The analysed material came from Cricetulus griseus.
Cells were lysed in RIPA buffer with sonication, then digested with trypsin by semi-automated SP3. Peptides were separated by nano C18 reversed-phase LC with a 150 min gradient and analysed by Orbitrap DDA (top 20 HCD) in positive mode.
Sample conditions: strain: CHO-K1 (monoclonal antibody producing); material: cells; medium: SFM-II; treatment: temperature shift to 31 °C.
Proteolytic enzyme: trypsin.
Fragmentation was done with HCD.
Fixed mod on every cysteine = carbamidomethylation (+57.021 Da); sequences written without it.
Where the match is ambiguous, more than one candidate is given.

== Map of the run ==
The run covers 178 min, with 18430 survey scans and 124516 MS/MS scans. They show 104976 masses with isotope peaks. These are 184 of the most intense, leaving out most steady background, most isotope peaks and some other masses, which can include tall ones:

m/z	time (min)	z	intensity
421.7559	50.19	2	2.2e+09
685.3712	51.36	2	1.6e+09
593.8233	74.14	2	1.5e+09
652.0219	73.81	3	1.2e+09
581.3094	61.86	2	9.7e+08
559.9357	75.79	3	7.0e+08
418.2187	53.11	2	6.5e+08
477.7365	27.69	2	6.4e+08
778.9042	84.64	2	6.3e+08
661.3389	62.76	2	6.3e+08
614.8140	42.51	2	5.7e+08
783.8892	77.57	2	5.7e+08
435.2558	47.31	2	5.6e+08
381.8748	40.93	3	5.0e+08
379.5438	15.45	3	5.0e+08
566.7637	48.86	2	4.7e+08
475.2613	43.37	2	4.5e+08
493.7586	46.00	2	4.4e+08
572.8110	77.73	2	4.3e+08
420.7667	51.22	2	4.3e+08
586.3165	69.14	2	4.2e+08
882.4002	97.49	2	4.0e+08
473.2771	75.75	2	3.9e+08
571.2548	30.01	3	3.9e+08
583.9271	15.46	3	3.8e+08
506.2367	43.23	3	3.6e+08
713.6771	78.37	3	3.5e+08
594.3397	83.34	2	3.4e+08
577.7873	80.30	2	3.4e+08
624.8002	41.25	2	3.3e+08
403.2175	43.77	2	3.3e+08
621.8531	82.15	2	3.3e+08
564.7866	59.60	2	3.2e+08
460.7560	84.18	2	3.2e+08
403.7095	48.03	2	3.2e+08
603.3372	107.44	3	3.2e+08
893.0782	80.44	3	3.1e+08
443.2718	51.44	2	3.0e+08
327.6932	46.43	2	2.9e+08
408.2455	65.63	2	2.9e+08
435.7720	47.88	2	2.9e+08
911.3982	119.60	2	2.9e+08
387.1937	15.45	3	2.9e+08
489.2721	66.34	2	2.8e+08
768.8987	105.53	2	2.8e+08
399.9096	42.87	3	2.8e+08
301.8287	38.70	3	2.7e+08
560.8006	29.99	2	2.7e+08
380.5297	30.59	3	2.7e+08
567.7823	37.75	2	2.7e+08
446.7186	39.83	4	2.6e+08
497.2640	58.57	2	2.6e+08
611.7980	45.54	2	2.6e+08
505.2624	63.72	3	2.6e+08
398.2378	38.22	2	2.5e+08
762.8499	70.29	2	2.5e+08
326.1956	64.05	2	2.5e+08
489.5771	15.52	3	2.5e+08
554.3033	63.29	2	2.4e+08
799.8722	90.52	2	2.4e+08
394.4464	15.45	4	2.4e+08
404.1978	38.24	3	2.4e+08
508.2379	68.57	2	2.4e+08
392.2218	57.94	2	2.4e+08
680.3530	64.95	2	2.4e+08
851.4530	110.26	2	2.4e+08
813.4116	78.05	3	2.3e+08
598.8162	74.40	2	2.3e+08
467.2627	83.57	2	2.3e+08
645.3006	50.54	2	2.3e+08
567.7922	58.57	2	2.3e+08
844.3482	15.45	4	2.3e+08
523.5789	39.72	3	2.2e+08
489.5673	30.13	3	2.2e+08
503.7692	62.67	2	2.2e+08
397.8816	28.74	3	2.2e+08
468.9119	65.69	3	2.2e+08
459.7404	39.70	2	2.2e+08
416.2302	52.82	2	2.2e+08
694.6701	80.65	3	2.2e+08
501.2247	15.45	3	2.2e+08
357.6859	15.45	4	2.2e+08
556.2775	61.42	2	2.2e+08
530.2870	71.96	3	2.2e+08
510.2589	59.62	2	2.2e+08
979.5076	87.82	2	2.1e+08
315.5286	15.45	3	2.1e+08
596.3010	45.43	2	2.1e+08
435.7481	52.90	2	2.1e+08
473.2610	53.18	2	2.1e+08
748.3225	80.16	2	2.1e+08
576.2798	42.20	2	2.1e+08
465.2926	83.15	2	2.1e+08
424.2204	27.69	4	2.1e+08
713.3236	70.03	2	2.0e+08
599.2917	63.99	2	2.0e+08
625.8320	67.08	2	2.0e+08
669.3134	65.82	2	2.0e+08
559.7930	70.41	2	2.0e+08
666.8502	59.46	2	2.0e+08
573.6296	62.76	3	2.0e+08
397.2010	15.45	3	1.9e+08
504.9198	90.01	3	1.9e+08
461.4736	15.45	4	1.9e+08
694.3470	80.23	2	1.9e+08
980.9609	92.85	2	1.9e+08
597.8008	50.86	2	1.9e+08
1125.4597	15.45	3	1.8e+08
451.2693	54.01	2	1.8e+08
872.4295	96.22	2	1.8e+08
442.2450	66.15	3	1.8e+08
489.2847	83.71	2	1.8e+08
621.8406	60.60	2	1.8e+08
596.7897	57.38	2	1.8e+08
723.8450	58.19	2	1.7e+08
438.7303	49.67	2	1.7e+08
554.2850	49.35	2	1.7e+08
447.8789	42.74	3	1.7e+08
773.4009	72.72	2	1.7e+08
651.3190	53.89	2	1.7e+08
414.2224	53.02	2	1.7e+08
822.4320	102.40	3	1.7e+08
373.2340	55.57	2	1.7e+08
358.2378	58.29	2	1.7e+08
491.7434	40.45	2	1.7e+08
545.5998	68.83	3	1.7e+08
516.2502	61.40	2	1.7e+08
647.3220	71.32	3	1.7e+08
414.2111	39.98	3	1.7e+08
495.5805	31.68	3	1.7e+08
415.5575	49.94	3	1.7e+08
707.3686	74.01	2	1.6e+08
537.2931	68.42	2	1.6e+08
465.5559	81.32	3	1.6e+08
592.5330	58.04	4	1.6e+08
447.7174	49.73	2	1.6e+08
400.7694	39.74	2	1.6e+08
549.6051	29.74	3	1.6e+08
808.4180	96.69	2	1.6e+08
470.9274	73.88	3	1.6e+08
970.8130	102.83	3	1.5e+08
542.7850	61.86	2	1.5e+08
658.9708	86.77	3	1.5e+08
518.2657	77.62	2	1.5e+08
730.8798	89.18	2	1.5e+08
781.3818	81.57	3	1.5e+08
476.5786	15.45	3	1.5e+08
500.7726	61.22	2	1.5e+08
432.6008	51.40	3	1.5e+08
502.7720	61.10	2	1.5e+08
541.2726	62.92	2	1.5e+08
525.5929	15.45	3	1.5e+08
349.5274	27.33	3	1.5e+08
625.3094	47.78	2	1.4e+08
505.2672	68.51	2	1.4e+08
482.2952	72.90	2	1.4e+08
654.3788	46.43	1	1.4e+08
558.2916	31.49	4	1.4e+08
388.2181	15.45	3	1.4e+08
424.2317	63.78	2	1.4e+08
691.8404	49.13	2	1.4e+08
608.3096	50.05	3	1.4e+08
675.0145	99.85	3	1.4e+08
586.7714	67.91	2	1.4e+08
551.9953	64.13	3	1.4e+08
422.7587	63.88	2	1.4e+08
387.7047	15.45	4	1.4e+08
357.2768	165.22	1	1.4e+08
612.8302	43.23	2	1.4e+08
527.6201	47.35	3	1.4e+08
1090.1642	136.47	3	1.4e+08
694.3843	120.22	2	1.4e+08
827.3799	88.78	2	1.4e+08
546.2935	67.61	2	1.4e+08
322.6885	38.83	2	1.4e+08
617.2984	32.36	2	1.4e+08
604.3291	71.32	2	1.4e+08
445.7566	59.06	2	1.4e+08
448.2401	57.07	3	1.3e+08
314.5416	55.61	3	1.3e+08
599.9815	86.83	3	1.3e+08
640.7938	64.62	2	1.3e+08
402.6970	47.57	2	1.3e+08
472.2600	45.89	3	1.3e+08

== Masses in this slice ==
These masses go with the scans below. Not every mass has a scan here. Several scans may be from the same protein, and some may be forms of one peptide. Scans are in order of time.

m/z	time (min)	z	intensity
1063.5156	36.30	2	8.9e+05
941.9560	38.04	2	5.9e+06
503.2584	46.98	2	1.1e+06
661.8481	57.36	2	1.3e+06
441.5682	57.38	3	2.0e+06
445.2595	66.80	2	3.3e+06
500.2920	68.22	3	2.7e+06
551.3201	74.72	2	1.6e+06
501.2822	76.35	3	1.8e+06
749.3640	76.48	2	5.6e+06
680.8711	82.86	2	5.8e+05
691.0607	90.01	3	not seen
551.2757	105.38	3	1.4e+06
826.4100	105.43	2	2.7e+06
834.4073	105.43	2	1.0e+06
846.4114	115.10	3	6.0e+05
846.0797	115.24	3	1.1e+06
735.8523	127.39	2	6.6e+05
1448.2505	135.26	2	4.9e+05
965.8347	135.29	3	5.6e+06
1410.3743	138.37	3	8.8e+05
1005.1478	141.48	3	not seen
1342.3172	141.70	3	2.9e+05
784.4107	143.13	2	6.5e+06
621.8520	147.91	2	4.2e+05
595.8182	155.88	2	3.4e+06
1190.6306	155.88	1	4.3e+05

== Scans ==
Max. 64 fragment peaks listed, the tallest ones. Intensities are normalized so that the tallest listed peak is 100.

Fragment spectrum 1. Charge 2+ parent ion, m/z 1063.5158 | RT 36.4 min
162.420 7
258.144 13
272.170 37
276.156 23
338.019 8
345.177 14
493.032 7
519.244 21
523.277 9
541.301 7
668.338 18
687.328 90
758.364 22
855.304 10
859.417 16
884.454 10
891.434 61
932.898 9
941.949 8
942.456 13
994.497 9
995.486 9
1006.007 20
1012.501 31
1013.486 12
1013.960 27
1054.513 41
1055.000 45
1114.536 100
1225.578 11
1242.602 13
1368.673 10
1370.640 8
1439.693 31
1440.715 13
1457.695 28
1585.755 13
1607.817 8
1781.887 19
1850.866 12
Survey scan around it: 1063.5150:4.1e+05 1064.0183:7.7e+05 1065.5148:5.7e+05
Proposed sequence: DKTPVQSQQPSATAPAGADEK
Assignment confidence: almost certain
Lower-ranked matches: nothing close
Annotation: 258.144 -> y2-H2O, 276.156 -> y2, 345.177 -> b3, 519.244 -> y5, 541.301 -> b5, 668.338 -> int PVQSQQ, 687.328 -> y7, 758.364 -> y8, 859.417 -> y9, 884.454 -> b8, 891.434 -> y18++, 941.949 -> y19++, 942.456 -> y19++ 13C, 994.497 -> b9-H2O, 995.486 -> b9-NH3, 1006.007 -> y20++, 1012.501 -> b9, 1054.513 -> precursor-H2O++, 1055.000 -> precursor-NH3++, 1114.536 -> y12, 1225.578 -> y13-NH3, 1242.602 -> y13, 1368.673 -> b13, 1370.640 -> y14, 1439.693 -> b14, 1457.695 -> y15, 1585.755 -> y16, 1607.817 -> b16, 1781.887 -> y18, 1850.866 -> b19

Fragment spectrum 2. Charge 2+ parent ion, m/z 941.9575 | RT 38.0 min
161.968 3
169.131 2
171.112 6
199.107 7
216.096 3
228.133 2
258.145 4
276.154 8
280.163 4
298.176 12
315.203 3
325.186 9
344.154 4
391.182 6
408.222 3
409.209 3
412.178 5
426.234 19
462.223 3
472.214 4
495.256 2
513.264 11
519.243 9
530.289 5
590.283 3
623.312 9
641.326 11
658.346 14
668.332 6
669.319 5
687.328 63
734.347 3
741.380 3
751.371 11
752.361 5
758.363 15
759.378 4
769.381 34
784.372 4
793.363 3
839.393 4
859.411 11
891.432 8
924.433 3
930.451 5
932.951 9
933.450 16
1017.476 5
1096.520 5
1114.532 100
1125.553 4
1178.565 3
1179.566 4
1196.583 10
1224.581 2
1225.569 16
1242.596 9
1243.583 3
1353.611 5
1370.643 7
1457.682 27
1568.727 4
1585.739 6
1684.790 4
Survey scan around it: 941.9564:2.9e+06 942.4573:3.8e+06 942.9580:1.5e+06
Compared with scan 1, the neutral mass is about 243.12 Da lighter. Recurring here: scan 1's y8, y9, y12, y13, y14, y15, y16 and y18++. Moved by the same mass: that scan's b5 to 298.176 (b3 here), b8 to 641.326 (b6 here), b9 to 769.381 (b7 here), b13 to 1125.553 (b11 here), b14 to 1196.583 (b12 here).
Proposed sequence: TPVQSQQPSATAPAGADEK
Assignment confidence: almost certain
Lower-ranked matches: nothing close
Annotation: 171.112 -> a2, 199.107 -> b2, 216.096 -> int QS, 228.133 -> int VQ, 258.145 -> y2-H2O, 276.154 -> y2, 280.163 -> b3-H2O, 298.176 -> b3, 325.186 -> int PVQ, 344.154 -> int QSQ, 391.182 -> y3, 408.222 -> b4-H2O, 409.209 -> b4-NH3, 412.178 -> int PAGAD, 426.234 -> b4, 462.223 -> y4, 472.214 -> int QSQQ, 495.256 -> b5-H2O, 513.264 -> b5, 519.243 -> y5, 590.283 -> y6, 623.312 -> b6-H2O, 641.326 -> b6, 668.332 -> int PVQSQQ, 669.319 -> y7-H2O, 687.328 -> y7, 751.371 -> b7-H2O, 752.361 -> b7-NH3, 758.363 -> y8, 769.381 -> b7, 784.372 -> y16-H2O++, 793.363 -> y16++, 859.411 -> y9, 891.432 -> y18++, 930.451 -> y10, 932.951 -> precursor-H2O++, 933.450 -> precursor-NH3++, 1017.476 -> y11, 1096.520 -> y12-H2O, 1114.532 -> y12, 1125.553 -> b11, 1178.565 -> b12-H2O, 1179.566 -> b12-NH3, 1196.583 -> b12, 1224.581 -> y13-H2O, 1225.569 -> y13-NH3, 1242.596 -> y13, 1353.611 -> y14-NH3, 1370.643 -> y14, 1457.682 -> y15, 1568.727 -> y16-NH3, 1585.739 -> y16, 1684.790 -> y17

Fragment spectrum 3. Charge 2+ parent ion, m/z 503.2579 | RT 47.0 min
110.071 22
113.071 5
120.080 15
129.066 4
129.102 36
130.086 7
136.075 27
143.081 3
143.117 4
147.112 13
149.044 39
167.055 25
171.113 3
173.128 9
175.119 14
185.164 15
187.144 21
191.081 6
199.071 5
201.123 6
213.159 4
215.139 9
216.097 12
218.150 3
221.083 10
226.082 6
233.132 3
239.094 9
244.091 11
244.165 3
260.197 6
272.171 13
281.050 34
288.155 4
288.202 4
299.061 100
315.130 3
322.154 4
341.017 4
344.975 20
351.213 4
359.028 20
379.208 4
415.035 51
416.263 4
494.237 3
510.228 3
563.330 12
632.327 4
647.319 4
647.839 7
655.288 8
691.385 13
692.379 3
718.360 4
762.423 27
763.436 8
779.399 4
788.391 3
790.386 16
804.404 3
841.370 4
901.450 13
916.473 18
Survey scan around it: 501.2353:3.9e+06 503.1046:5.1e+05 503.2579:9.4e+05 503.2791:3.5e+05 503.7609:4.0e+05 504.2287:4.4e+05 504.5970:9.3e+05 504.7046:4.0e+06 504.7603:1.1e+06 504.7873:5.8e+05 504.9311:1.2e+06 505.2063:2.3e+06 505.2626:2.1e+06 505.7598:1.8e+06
Proposed sequence: NEAQFQIR
Assignment confidence: highly likely
Lower-ranked matches: nothing close
Annotation: 120.080 -> Imm-F, 175.119 -> y1, 216.097 -> a2, 226.082 -> b2-H2O, 244.091 -> b2, 288.202 -> y2, 315.130 -> b3, 416.263 -> y3, 563.330 -> y4, 691.385 -> y5, 762.423 -> y6

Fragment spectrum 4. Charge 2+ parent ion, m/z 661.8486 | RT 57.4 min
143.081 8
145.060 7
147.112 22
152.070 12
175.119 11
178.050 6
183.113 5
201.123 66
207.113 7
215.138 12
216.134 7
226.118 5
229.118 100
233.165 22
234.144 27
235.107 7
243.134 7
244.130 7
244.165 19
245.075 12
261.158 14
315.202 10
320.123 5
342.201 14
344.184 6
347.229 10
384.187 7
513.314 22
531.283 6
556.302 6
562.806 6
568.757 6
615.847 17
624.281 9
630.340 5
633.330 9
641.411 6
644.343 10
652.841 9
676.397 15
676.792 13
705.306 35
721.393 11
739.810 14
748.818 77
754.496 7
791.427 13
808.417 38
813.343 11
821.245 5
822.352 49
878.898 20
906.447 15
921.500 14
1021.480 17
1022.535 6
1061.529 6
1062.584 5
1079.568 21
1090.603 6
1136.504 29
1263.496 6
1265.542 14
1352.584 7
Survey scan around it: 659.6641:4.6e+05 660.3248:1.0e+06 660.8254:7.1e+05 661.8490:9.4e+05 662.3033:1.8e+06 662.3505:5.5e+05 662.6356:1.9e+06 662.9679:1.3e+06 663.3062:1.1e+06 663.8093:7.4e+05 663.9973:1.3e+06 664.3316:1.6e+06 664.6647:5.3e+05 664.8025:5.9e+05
Proposed sequence: SGVGTLSGSYVAPK
Assignment confidence: almost certain
Lower-ranked matches: nothing close
Annotation: 145.060 -> b2, 147.112 -> y1, 216.134 -> a3, 226.118 -> b3-H2O, 244.130 -> b3, 244.165 -> y2, 315.202 -> y3, 384.187 -> b5-H2O, 531.283 -> y11-H2O++, 652.841 -> precursor-H2O++, 808.417 -> y8, 921.500 -> y9, 1061.529 -> b12-H2O, 1079.568 -> y11

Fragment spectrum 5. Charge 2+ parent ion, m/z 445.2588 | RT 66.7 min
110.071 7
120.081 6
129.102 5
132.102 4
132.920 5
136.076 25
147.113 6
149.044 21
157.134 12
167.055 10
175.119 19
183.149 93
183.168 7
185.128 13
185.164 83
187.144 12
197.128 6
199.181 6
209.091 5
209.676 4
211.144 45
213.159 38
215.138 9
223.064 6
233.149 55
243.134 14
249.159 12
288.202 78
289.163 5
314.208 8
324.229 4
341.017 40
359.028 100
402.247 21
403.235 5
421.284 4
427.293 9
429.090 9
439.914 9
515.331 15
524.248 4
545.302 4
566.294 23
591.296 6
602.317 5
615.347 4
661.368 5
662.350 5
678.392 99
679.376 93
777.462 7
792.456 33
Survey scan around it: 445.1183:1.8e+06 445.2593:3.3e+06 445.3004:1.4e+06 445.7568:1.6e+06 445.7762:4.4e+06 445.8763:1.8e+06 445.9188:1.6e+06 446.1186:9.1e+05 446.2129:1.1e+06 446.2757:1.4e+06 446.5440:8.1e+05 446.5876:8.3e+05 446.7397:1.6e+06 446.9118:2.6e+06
Proposed sequence: PIIYDIR
Assignment confidence: almost certain
Lower-ranked matches: nothing close
Annotation: 136.076 -> Imm-Y, 175.119 -> y1, 183.149 -> a2, 211.144 -> b2, 288.202 -> y2, 324.229 -> b3, 566.294 -> y4, 602.317 -> b5, 661.368 -> y5-H2O, 662.350 -> y5-NH3, 679.376 -> y5, 792.456 -> y6

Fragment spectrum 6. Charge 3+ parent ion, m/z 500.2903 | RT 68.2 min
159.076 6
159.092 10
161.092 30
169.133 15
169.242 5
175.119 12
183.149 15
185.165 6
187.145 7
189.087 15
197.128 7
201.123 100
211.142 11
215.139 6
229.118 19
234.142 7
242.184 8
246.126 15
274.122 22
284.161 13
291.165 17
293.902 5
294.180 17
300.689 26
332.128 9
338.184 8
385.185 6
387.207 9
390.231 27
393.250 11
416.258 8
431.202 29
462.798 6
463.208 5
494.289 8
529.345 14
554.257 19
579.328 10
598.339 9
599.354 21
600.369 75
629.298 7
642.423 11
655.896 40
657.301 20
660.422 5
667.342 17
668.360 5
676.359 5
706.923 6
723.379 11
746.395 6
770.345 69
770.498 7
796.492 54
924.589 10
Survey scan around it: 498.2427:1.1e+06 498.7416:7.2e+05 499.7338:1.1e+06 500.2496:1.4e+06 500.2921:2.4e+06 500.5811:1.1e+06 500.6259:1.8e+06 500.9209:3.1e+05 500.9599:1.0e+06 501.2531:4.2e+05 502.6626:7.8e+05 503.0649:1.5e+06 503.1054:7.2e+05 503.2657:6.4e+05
Proposed sequence: STLCLKPVPIVGSK
Assignment confidence: almost certain
Lower-ranked matches: nothing close
Annotation: 161.092 -> a2, 189.087 -> b2, 234.142 -> y2, 284.161 -> b3-H2O, 291.165 -> y3, 294.180 -> int PVP, 300.689 -> y6++, 387.207 -> int LCL, 390.231 -> y4, 462.798 -> y9++, 494.289 -> precursor-H2O+++, 599.354 -> y11++, 600.369 -> y6, 655.896 -> y12++, 796.492 -> y8, 924.589 -> y9

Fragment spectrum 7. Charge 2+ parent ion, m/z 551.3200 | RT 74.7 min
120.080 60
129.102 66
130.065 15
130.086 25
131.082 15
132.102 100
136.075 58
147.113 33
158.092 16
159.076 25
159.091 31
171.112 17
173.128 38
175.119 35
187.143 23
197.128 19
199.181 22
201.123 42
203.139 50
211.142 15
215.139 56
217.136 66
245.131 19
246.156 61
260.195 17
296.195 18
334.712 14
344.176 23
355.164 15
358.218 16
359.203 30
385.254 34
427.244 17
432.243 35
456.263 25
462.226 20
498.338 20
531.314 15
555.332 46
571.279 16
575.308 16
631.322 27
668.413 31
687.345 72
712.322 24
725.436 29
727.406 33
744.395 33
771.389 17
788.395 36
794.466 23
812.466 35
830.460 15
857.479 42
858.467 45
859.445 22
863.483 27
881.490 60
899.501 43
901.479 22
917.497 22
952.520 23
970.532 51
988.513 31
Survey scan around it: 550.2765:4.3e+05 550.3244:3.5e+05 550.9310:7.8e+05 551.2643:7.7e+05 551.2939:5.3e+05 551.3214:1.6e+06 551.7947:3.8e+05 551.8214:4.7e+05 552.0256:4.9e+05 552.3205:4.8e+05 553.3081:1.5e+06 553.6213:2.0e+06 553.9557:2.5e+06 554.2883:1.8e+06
Proposed sequence: KPMVVLGSSAL
Assignment confidence: almost certain
Lower-ranked matches: nothing close
Annotation: 132.102 -> y1, 203.139 -> y2, 334.712 -> b6++, 456.263 -> b4, 555.332 -> b5, 668.413 -> b6, 725.436 -> b7, 794.466 -> b8-H2O, 812.466 -> b8, 858.467 -> y9-H2O, 881.490 -> b9-H2O, 899.501 -> b9, 952.520 -> b10-H2O, 970.532 -> b10

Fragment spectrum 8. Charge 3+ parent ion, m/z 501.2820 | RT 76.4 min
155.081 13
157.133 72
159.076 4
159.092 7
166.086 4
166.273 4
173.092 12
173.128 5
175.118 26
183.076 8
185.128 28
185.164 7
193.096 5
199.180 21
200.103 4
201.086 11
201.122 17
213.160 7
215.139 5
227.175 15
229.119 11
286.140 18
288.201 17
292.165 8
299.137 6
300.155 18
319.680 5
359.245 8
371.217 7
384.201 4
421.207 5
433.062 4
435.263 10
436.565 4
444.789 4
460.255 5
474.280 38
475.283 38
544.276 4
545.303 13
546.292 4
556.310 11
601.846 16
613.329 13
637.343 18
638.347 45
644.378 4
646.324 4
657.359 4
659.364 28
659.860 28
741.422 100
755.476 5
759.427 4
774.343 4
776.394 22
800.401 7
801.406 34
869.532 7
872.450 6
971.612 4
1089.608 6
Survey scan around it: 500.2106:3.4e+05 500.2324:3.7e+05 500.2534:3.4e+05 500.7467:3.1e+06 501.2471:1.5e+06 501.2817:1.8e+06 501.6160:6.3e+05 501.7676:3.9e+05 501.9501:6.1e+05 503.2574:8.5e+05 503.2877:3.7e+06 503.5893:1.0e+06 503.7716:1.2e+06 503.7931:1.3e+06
Proposed sequence: ALDLGYKPGIDAIR
Assignment confidence: almost certain
Lower-ranked matches: nothing close
Annotation: 155.081 -> int PG, 157.133 -> a2, 175.118 -> y1, 185.128 -> b2, 201.122 -> int LD-CO, 229.119 -> int LD, 286.140 -> int DLG, 288.201 -> y2, 292.165 -> int YK, 300.155 -> b3, 359.245 -> y3, 371.217 -> y7++, 435.263 -> y8++, 545.303 -> y10++, 601.846 -> y11++, 644.378 -> y6, 659.364 -> y12++, 659.860 -> y12++ 13C, 741.422 -> y7, 869.532 -> y8, 1089.608 -> y10

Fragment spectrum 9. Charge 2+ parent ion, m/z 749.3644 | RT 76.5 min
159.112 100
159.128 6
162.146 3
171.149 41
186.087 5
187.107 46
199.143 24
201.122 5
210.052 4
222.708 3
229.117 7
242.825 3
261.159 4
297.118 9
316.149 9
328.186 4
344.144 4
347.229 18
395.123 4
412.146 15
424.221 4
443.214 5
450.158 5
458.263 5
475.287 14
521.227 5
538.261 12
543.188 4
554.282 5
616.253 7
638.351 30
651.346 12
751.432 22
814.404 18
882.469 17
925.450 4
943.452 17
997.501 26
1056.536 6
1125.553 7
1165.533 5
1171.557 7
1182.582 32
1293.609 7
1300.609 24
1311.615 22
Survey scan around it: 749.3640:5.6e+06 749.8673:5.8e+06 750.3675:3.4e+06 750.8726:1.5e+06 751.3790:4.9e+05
Proposed sequence: SVEGQDMLYQSLK
Assignment confidence: almost certain
Lower-ranked matches: nothing close
Annotation: 159.112 -> a2, 186.087 -> int GQ, 187.107 -> b2, 201.122 -> int SL, 229.117 -> int VE, 316.149 -> b3, 347.229 -> y3, 458.263 -> y4-NH3, 475.287 -> y4, 554.282 -> y9-H2O++, 616.253 -> b6, 638.351 -> y5, 751.432 -> y6, 882.469 -> y7, 997.501 -> y8, 1125.553 -> y9, 1165.533 -> y10-NH3, 1182.582 -> y10, 1293.609 -> y11-H2O, 1311.615 -> y11

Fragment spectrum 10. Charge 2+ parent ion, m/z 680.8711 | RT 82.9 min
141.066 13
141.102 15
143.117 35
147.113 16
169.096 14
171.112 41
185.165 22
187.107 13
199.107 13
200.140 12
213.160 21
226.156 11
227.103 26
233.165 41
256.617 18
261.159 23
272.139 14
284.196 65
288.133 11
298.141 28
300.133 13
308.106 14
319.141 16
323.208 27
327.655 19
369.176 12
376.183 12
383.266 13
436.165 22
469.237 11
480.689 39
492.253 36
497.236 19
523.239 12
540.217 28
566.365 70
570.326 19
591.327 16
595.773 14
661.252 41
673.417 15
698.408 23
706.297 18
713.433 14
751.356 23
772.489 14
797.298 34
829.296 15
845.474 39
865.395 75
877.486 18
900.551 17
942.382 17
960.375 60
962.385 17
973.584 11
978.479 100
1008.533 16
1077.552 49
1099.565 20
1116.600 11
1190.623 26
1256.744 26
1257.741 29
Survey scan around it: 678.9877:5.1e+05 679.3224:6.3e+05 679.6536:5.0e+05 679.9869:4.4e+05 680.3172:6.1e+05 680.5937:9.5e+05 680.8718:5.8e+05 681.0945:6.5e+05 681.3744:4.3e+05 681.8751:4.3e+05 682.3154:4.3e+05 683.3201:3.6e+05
Proposed sequence: AVLVLNCVGPYR
Assignment confidence: almost certain
Lower-ranked matches: nothing close
Annotation: 143.117 -> a2, 171.112 -> b2, 284.196 -> b3, 376.183 -> y6++, 383.266 -> b4, 492.253 -> y4, 591.327 -> y5, 751.356 -> y6, 865.395 -> y7, 978.479 -> y8, 1077.552 -> y9, 1190.623 -> y10

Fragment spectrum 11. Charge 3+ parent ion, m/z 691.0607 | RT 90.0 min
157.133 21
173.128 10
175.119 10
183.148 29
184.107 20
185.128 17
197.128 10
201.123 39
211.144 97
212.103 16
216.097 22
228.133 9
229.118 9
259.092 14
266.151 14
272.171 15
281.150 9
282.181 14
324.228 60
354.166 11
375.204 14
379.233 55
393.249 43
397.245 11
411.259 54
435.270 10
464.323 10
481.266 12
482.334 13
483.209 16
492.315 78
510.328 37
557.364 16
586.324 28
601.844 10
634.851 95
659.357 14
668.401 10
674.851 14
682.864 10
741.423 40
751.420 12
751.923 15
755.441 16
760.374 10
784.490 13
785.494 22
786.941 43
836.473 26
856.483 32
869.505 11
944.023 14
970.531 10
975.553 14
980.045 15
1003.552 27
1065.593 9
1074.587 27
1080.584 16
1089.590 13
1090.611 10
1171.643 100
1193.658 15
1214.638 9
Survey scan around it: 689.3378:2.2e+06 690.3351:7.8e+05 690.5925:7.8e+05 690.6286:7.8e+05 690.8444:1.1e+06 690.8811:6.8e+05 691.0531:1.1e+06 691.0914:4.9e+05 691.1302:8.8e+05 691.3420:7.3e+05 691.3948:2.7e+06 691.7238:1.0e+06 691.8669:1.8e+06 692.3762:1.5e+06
Relative to scan 8, the neutral mass is about 569.34 Da heavier. The peaks in common include scan 8's y1, y7, y8++, y10, y11++ and y12++.
Proposed sequence: IASQVAALDLGYKPGIDAIR
Assignment confidence: highly likely
Lower-ranked matches: nothing close
Annotation: 157.133 -> a2, 175.119 -> y1, 185.128 -> b2, 435.270 -> y8++, 601.844 -> y11++, 659.357 -> y12++, 741.423 -> y7, 751.420 -> y14++, 751.923 -> y14++ 13C, 786.941 -> y15++, 836.473 -> y16++, 869.505 -> y8, 944.023 -> y18++, 970.531 -> y19-H2O++, 1089.590 -> y10
Likely co-fragmented peptide: NPPAFTELQLPR, 2+, precursor 691.87. Ions: 212.103 -> b2, 272.171 -> y2, 755.441 -> y6, 856.483 -> y7, 1003.552 -> y8, 1074.587 -> y9, 1171.643 -> y10

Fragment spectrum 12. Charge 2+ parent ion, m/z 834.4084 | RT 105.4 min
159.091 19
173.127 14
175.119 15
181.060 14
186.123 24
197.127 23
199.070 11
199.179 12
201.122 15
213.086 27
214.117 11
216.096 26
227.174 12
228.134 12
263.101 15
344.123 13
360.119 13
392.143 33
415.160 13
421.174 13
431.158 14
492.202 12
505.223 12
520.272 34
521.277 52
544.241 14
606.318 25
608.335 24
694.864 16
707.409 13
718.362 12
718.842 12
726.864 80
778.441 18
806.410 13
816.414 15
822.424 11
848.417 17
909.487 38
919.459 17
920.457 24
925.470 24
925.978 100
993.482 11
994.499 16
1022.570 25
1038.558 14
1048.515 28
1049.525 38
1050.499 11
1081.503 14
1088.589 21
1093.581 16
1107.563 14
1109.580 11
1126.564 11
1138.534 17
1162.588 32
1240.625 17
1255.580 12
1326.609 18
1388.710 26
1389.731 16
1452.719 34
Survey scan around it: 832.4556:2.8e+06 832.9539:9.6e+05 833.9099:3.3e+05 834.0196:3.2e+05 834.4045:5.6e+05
Proposed sequence: SQPDMAIM(ox)AVNTFVK
Assignment confidence: about even
Lower-ranked matches: SQPDM(ox)AIMAVNTFVK (less likely)
These differ only in where the modification sits.
Annotation, assuming the first: 199.070 -> b2-NH3, 216.096 -> b2, 344.123 -> int PDM, 415.160 -> int PDMA, 608.335 -> y5, 694.864 -> y13-CH4SO++, 707.409 -> y6, 718.362 -> y13-NH3++, 726.864 -> y13++, 778.441 -> y7, 925.470 -> y8, 1038.558 -> y9, 1109.580 -> y10, 1240.625 -> y11, 1388.710 -> y13-CH4SO, 1452.719 -> y13

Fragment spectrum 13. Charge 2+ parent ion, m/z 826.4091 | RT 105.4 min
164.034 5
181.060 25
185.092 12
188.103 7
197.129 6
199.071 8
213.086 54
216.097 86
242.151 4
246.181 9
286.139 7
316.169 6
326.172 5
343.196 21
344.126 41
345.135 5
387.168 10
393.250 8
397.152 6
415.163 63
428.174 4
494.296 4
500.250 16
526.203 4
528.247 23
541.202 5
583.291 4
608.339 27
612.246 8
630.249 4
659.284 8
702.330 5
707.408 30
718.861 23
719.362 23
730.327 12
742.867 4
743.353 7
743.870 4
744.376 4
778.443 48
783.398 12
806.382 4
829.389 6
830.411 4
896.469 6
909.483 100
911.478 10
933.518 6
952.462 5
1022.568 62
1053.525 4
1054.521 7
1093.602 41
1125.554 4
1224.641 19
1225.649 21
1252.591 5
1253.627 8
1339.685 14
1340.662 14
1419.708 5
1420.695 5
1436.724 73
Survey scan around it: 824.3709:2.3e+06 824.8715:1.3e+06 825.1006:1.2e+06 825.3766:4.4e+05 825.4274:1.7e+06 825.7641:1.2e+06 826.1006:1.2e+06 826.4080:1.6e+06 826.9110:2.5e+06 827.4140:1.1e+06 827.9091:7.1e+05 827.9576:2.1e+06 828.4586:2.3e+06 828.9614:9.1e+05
Proposed sequence: SQPDMAIMAVNTFVK
Assignment confidence: almost certain
Lower-ranked matches: nothing close
Annotation: 185.092 -> int PD-CO, 188.103 -> a2, 199.071 -> b2-NH3, 213.086 -> int PD, 216.097 -> b2, 246.181 -> y2, 316.169 -> int MAI, 344.126 -> int PDM, 393.250 -> y3, 415.163 -> int PDMA, 428.174 -> b4, 494.296 -> y4, 528.247 -> int PDMAI, 541.202 -> b5-H2O, 608.339 -> y5, 612.246 -> b6-H2O, 630.249 -> b6, 659.284 -> int PDMAIM, 707.408 -> y6, 718.861 -> y13++, 719.362 -> y13++ 13C, 778.443 -> y7, 909.483 -> y8, 1022.568 -> y9, 1093.602 -> y10, 1224.641 -> y11, 1225.649 -> y11 13C, 1339.685 -> y12, 1419.708 -> y13-NH3, 1436.724 -> y13

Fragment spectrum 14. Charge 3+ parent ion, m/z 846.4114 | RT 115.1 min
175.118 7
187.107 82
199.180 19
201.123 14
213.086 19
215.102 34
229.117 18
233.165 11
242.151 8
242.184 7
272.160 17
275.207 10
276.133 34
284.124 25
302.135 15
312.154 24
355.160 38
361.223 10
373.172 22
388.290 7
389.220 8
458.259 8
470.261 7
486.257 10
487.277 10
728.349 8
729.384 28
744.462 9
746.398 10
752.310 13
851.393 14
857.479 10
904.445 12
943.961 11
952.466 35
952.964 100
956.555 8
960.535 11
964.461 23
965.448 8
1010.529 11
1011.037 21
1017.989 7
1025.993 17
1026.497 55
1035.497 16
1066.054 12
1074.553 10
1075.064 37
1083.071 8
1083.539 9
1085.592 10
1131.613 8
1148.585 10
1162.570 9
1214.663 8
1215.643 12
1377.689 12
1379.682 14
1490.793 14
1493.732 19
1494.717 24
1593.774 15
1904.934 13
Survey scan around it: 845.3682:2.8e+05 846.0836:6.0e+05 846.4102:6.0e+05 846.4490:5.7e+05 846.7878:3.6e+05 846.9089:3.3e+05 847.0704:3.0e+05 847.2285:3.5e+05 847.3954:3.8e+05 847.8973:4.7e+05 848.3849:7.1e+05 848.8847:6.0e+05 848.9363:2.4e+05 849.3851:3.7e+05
Proposed sequence: DVSALFPDVVN(deam)CMQTDNLELKK
Assignment confidence: highly likely
Lower-ranked matches: DVSALFPDVVNCMQ(deam)TDNLELKK (less likely)
These differ only in where the modification sits.
Annotation, assuming the first: 187.107 -> a2, 213.086 -> int PD, 215.102 -> b2, 272.160 -> int SAL, 275.207 -> y2, 284.124 -> b3-H2O, 302.135 -> b3, 312.154 -> int PDV, 355.160 -> b4-H2O, 373.172 -> b4, 388.290 -> y3, 458.259 -> a5, 470.261 -> int NLEL, 486.257 -> b5, 744.462 -> y6, 904.445 -> y15++, 943.961 -> y16-H2O++, 952.964 -> y16++, 960.535 -> y8, 1017.989 -> y17-NH3++, 1026.497 -> y17++, 1379.682 -> y11, 1494.717 -> y12, 1593.774 -> y13, 1904.934 -> y16

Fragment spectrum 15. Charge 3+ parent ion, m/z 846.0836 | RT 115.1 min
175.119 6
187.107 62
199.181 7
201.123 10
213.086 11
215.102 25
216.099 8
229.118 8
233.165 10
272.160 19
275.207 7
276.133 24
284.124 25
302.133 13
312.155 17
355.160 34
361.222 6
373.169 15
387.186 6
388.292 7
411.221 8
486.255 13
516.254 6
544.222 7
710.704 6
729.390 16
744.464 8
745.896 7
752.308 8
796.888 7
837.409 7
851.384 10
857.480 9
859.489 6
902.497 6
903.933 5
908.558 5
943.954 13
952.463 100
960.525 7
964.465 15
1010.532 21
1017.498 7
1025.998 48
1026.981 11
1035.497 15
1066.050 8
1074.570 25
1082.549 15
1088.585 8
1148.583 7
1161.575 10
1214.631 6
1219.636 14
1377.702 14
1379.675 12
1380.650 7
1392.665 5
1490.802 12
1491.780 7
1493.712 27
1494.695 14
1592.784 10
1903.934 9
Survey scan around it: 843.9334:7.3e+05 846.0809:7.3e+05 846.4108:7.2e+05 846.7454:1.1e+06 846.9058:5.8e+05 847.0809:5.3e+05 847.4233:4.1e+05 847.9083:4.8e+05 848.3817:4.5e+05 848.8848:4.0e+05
Relative to scan 14, the neutral mass is about 0.98 Da lighter. The peaks in common include scan 14's b3, b4, b5, y2, y3, y6, y8 and y11. Moved by the same mass, divided by the ion's charge: scan 14's y12 to 1493.712, y13 to 1592.784, y15++ to 903.933, y16 to 1903.934, y16++ to 952.463.
Proposed sequence: DVSALFPDVVNCMQTDNLELKK
Assignment confidence: almost certain
Lower-ranked matches: nothing close
Annotation: 187.107 -> a2, 213.086 -> int PD, 215.102 -> b2, 272.160 -> int SAL, 275.207 -> y2, 284.124 -> b3-H2O, 302.133 -> b3, 312.155 -> int PDV, 355.160 -> b4-H2O, 373.169 -> b4, 388.292 -> y3, 411.221 -> int PDVV, 486.255 -> b5, 744.464 -> y6, 796.888 -> y13++, 837.409 -> y14-H2O++, 859.489 -> y7, 903.933 -> y15++, 943.954 -> y16-NH3++, 952.463 -> y16++, 960.525 -> y8, 1017.498 -> y17-NH3++, 1025.998 -> y17++, 1082.549 -> y18++, 1088.585 -> y9, 1161.575 -> y20++, 1219.636 -> y10, 1379.675 -> y11, 1493.712 -> y12, 1592.784 -> y13, 1903.934 -> y16
Likely co-fragmented peptide: DLADELALVDVM(ox)EDK, 2+, precursor 846.40. Ions: 229.118 -> b2, 544.222 -> b5, 752.308 -> y6, 851.384 -> y7, 964.465 -> y8, 1035.497 -> y9, 1148.583 -> y10

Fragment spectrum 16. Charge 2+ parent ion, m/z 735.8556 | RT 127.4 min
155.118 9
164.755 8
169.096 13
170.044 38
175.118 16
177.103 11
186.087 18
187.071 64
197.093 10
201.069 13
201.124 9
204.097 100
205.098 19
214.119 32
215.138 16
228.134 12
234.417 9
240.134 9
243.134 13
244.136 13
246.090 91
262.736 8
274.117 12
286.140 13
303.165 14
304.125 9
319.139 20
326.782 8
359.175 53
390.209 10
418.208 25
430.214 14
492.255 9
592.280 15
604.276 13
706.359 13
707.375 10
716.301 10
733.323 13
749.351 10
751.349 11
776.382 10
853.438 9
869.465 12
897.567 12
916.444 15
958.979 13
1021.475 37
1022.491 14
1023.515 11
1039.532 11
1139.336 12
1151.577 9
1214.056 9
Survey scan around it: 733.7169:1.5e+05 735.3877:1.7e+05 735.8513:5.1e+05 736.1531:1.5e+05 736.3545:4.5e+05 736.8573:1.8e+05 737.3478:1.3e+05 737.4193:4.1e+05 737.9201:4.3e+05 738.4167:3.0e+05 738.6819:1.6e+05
Proposed sequence: MNLASSFVNGFVNA
Assignment confidence: almost certain
Lower-ranked matches: nothing close
Annotation: 177.103 -> int GF-CO, 186.087 -> y2-H2O, 187.071 -> y2-NH3, 204.097 -> y2, 205.098 -> int GF, 214.119 -> int VN, 228.134 -> int NL, 246.090 -> b2, 286.140 -> y3-NH3, 303.165 -> y3, 319.139 -> int NGF, 359.175 -> b3, 418.208 -> int FVNG, 430.214 -> b4, 604.276 -> b6, 733.323 -> b7-H2O, 751.349 -> b7, 1021.475 -> b10

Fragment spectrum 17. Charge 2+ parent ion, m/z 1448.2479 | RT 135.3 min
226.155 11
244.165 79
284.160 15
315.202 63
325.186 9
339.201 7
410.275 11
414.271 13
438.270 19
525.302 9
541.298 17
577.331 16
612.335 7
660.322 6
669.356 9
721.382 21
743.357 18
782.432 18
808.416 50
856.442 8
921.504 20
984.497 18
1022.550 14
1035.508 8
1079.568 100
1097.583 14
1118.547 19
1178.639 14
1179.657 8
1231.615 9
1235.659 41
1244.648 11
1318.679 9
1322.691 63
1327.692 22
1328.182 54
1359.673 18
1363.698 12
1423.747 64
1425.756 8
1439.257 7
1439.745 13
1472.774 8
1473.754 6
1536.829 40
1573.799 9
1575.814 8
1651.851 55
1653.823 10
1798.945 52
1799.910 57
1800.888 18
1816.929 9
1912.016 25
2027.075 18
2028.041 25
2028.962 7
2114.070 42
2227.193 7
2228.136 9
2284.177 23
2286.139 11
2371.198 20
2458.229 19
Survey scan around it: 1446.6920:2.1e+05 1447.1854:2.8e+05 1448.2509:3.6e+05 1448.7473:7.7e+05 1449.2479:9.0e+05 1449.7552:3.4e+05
Relative to scan 4, the neutral mass is about 1572.80 Da heavier. Shared peaks include scan 4's y2, y3, y8, y9 and y11. Moved by the same mass: that scan's b3 to 1816.929 (b19 here).
Proposed sequence: LGAPVSSGLSDLFDLTSGVGTLSGSYVAPK
Assignment confidence: almost certain
Lower-ranked matches: nothing close
Annotation: 226.155 -> y2-H2O, 244.165 -> y2, 284.160 -> int PVS, 315.202 -> y3, 325.186 -> int GAPV, 339.201 -> b4, 410.275 -> a5, 414.271 -> y4, 438.270 -> b5, 525.302 -> b6, 541.298 -> int PVSSGL, 577.331 -> y5, 612.335 -> b7, 669.356 -> b8, 721.382 -> y7, 782.432 -> b9, 808.416 -> y8, 921.504 -> y9, 984.497 -> b11, 1022.550 -> y10, 1079.568 -> y11, 1097.583 -> b12, 1178.639 -> y12, 1235.659 -> y13, 1244.648 -> b13, 1318.679 -> y27-H2O++, 1322.691 -> y14, 1327.692 -> y27++, 1359.673 -> b14, 1423.747 -> y15, 1439.257 -> precursor-H2O++, 1439.745 -> precursor-NH3++, 1472.774 -> b15, 1536.829 -> y16, 1573.799 -> b16, 1651.851 -> y17, 1816.929 -> b19, 1912.016 -> y19, 2114.070 -> y21, 2284.177 -> y23, 2371.198 -> y24, 2458.229 -> y25

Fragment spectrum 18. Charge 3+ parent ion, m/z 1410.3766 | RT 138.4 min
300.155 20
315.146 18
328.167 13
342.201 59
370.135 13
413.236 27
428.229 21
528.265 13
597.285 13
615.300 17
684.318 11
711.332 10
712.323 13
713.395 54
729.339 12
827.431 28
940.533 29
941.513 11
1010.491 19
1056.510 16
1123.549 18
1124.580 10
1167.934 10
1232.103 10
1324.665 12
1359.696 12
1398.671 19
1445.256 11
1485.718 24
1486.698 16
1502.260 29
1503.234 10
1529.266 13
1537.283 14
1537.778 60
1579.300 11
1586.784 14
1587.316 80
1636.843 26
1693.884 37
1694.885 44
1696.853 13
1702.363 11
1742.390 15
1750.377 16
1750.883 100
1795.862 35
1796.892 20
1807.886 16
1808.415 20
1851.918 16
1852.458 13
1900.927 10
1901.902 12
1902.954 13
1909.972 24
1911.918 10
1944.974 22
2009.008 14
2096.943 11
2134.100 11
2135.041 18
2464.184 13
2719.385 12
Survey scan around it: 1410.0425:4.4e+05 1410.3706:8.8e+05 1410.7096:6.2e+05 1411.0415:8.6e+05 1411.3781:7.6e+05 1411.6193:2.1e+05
Proposed sequence: DLIADSNPMVVANAVAALSEISESHPNSN(deam)LLDLNPQNINK
Assignment confidence: about even
Lower-ranked matches: DLIADSNPMVVANAVAALSEISESHPN(deam)SNLLDLNPQNINK (less likely)
These differ only in where the modification sits.
Annotation, assuming the first: 300.155 -> int IAD, 328.167 -> int PMV, 342.201 -> b3, 413.236 -> b4, 528.265 -> b5, 597.285 -> b6-H2O, 615.300 -> b6, 711.332 -> b7-H2O, 712.323 -> b7-NH3, 713.395 -> y6, 729.339 -> b7, 827.431 -> y7, 940.533 -> y8, 1056.510 -> b10, 1124.580 -> y20++, 1324.665 -> y24++, 1445.256 -> y27++, 1502.260 -> y28++, 1529.266 -> y29-NH3++, 1537.778 -> y29++, 1579.300 -> b31-NH3++, 1587.316 -> y30++, 1636.843 -> y31++, 1694.885 -> y15, 1702.363 -> y32++, 1742.390 -> y33-NH3++, 1750.377 -> b34-NH3++, 1750.883 -> y33++, 1807.886 -> y34++, 1900.927 -> y17-H2O, 1901.902 -> y17-NH3, 2135.041 -> y19, 2464.184 -> y22, 2719.385 -> y25

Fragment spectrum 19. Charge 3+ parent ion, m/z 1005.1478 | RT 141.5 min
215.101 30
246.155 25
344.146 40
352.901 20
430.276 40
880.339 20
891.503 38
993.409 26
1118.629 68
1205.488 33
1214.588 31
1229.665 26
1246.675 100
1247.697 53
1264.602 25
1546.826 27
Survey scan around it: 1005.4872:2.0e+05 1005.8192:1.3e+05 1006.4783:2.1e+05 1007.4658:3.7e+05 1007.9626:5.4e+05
Proposed sequence: DVEEYEDLTEIMSNVQLNSNFLALAR
Assignment confidence: highly likely
Lower-ranked matches: nothing close
Annotation: 215.101 -> b2, 246.155 -> y2, 344.146 -> b3, 430.276 -> y4, 891.503 -> y8, 993.409 -> b8, 1118.629 -> y10, 1205.488 -> b10-H2O, 1229.665 -> y11-NH3, 1246.675 -> y11, 1546.826 -> y14

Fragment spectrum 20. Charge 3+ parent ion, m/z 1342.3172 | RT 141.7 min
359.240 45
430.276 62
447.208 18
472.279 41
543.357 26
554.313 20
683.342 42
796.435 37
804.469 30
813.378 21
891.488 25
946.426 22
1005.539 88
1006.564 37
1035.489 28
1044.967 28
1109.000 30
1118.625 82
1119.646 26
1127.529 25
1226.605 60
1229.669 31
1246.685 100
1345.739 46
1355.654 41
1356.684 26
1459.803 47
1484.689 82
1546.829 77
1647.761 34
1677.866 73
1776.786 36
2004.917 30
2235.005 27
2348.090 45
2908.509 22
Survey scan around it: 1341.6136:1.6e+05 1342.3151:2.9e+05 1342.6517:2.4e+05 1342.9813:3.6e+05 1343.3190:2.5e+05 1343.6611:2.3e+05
Relative to scan 19, the neutral mass is about 1011.51 Da heavier. Recurring here: that scan's y4, y8, y10, y11 and y14. Moved by the same mass: scan 19's b2 to 1226.605 (b11 here), b3 to 1355.654 (b12 here), b8 to 2004.917 (b17 here).
Proposed sequence: HGVFLELSEDVEEYEDLTEIMSNVQLNSNFLALAR
Assignment confidence: almost certain
Lower-ranked matches: nothing close
Annotation: 359.240 -> y3, 430.276 -> y4, 543.357 -> y5, 554.313 -> b5, 683.342 -> b6, 796.435 -> b7, 804.469 -> y7, 891.488 -> y8, 946.426 -> b16++, 1005.539 -> y9, 1109.000 -> b19-H2O++, 1118.625 -> y10, 1127.529 -> b10, 1226.605 -> b11, 1229.669 -> y11-NH3, 1246.685 -> y11, 1345.739 -> y12, 1355.654 -> b12, 1459.803 -> y13, 1484.689 -> b13, 1546.829 -> y14, 1647.761 -> b14, 1677.866 -> y15, 1776.786 -> b15, 2004.917 -> b17, 2235.005 -> b19, 2348.090 -> b20

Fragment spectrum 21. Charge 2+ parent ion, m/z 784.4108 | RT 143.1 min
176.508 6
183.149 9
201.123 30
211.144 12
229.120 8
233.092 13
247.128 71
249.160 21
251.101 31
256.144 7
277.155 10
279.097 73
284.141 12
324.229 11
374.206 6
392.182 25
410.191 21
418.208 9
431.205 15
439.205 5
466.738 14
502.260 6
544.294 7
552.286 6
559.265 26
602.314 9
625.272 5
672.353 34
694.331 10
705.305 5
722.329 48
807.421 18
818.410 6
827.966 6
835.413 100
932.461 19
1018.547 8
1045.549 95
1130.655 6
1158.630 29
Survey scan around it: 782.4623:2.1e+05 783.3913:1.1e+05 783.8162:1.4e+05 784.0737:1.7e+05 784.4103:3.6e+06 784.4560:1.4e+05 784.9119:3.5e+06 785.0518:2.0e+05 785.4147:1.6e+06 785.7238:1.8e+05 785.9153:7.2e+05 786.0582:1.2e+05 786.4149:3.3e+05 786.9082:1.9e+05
Proposed sequence: IPWFQYPIIYDI
Assignment confidence: almost certain
Lower-ranked matches: nothing close
Annotation: 183.149 -> a2, 211.144 -> b2, 229.120 -> y2-H2O, 247.128 -> y2, 249.160 -> int IY-CO, 251.101 -> int YD-CO, 256.144 -> int PW-CO, 277.155 -> int IY, 279.097 -> int YD, 284.141 -> int PW, 324.229 -> int PII, 374.206 -> int YPI, 392.182 -> y3-H2O, 410.191 -> y3, 431.205 -> int PWF, 544.294 -> b4, 559.265 -> int PWFQ, 602.314 -> int PIIYD, 625.272 -> int WFQY, 672.353 -> b5, 722.329 -> int PWFQY, 807.421 -> a6, 835.413 -> b6, 932.461 -> b7, 1045.549 -> b8, 1158.630 -> b9

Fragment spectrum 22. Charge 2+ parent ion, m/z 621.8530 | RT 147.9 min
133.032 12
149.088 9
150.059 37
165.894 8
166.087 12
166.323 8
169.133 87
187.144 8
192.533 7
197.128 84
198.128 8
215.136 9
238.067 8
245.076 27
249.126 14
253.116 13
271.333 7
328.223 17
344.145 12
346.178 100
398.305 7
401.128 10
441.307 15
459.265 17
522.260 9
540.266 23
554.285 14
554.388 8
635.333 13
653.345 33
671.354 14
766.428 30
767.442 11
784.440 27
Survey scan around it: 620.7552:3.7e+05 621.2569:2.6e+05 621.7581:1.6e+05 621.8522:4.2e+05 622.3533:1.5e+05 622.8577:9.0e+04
Proposed sequence: EDVLTLLLPVM
Assignment confidence: almost certain
Lower-ranked matches: nothing close
Annotation: 150.059 -> y1, 169.133 -> int PV-CO, 197.128 -> int PV, 245.076 -> b2, 249.126 -> y2, 328.223 -> int LTL, 344.145 -> b3, 346.178 -> y3, 441.307 -> int LTLL, 459.265 -> y4, 540.266 -> b5-H2O, 653.345 -> b6-H2O, 671.354 -> b6, 766.428 -> b7-H2O, 784.440 -> b7

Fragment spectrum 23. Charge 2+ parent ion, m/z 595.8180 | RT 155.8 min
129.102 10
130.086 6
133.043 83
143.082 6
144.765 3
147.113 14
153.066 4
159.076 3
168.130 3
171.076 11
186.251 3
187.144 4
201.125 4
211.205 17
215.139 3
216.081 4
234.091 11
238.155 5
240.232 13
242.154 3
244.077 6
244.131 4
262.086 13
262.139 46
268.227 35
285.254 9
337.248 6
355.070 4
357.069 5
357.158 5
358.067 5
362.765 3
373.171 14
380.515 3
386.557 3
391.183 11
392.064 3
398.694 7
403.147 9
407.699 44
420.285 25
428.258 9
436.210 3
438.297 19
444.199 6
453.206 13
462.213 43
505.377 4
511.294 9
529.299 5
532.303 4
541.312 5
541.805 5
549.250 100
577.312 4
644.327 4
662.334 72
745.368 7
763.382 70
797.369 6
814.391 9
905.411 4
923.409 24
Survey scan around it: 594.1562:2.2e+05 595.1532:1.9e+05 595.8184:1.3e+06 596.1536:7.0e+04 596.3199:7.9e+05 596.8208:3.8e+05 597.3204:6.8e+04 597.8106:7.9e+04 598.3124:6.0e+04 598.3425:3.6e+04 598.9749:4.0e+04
Proposed sequence: (myr)-GCTLSAEDK
Assignment confidence: highly likely
Lower-ranked matches: nothing close
Annotation: 129.102 -> y1-H2O, 130.086 -> y1-NH3, 133.043 -> Imm-C(cam), 147.113 -> y1, 159.076 -> int SA, 187.144 -> int TL-CO, 201.125 -> int LS, 215.139 -> int TL, 234.091 -> int CT-CO, 240.232 -> a1, 244.077 -> int CT-H2O, 244.131 -> y2-H2O, 262.086 -> int CT, 262.139 -> y2, 268.227 -> b1, 373.171 -> y3-H2O, 391.183 -> y3, 403.147 -> int SAED, 428.258 -> b2, 453.206 -> y8-H2O++, 511.294 -> b3-H2O, 529.299 -> b3, 549.250 -> y5, 644.327 -> y6-H2O, 662.334 -> y6, 745.368 -> y7-H2O, 763.382 -> y7, 923.409 -> y8

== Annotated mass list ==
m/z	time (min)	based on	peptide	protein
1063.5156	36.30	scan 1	DKTPVQSQQPSATAPAGADEK	Psmd2
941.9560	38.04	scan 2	TPVQSQQPSATAPAGADEK	Psmd2
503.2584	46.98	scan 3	NEAQFQIR	Ap1b1
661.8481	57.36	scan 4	SGVGTLSGSYVAPK	Ap1b1
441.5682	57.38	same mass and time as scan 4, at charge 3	SGVGTLSGSYVAPK	Ap1b1
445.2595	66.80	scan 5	PIIYDIR	Phb2
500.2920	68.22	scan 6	STLCLKPVPIVGSK	Sccpdh
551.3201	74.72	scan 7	KPMVVLGSSAL	Ndufs1
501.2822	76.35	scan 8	ALDLGYKPGIDAIR	Ndufs1
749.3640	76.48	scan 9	SVEGQDMLYQSLK	Ap1b1
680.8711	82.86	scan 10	AVLVLNCVGPYR	Sccpdh
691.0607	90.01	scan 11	IASQVAALDLGYKPGIDAIR	Ndufs1
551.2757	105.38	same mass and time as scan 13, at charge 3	SQPDMAIMAVNTFVK	Ap1b1
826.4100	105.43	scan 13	SQPDMAIMAVNTFVK	Ap1b1
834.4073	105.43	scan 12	SQPDMAIM(ox)AVNTFVK (site uncertain)	Ap1b1
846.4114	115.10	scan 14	DVSALFPDVVN(deam)CMQTDNLELKK (site uncertain)	Ap1b1
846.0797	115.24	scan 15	DVSALFPDVVNCMQTDNLELKK	Ap1b1
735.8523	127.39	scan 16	MNLASSFVNGFVNA	Psmd2
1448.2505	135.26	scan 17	LGAPVSSGLSDLFDLTSGVGTLSGSYVAPK	Ap1b1
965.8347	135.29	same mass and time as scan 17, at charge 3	LGAPVSSGLSDLFDLTSGVGTLSGSYVAPK	Ap1b1
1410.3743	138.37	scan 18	DLIADSNPMVVANAVAALSEISESHPNSN(deam)LLDLNPQNINK (site uncertain)	a variant or close relative of Ap1b1
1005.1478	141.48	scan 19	DVEEYEDLTEIMSNVQLNSNFLALAR	Psmd2
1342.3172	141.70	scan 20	HGVFLELSEDVEEYEDLTEIMSNVQLNSNFLALAR	Psmd2
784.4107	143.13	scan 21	IPWFQYPIIYDI	Phb2
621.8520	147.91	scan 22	EDVLTLLLPVM	Psmd2
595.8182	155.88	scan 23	(myr)-GCTLSAEDK	GNAI3
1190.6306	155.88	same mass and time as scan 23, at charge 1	(myr)-GCTLSAEDK	GNAI3

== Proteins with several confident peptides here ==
- Scans 1, 2, 16, 19, 20 and 22: 6 peptides of 26S proteasome non-ATPase regulatory subunit 2 (Psmd2, A0A061IBI6). These scans cover residues 7-27, 301-335, 370-383 and 495-505 of its 908 residues.
- Scans 3, 4, 9, 12, 13, 14, 15, 17 and 18: 7 peptides of AP complex subunit beta (Ap1b1, A0A8C2MXD4) or of its close relatives.
- Scans 5 and 21: 2 peptides of Prohibitin (Phb2, A0A8C2QFN4). These scans cover residues 72-84 of its 298 residues.
- Scans 6 and 10: 2 peptides of Saccharopine dehydrogenase-like oxidoreductase (Sccpdh, A0A3L7HIG1). These scans cover residues 92-103 and 215-228 of its 429 residues.
- Scans 7, 8 and 11: 3 peptides of NADH-ubiquinone oxidoreductase 75 kDa subunit, mitochondrial (Ndufs1, G3HDL7). These scans cover residues 471-481 and 519-538 of its 727 residues.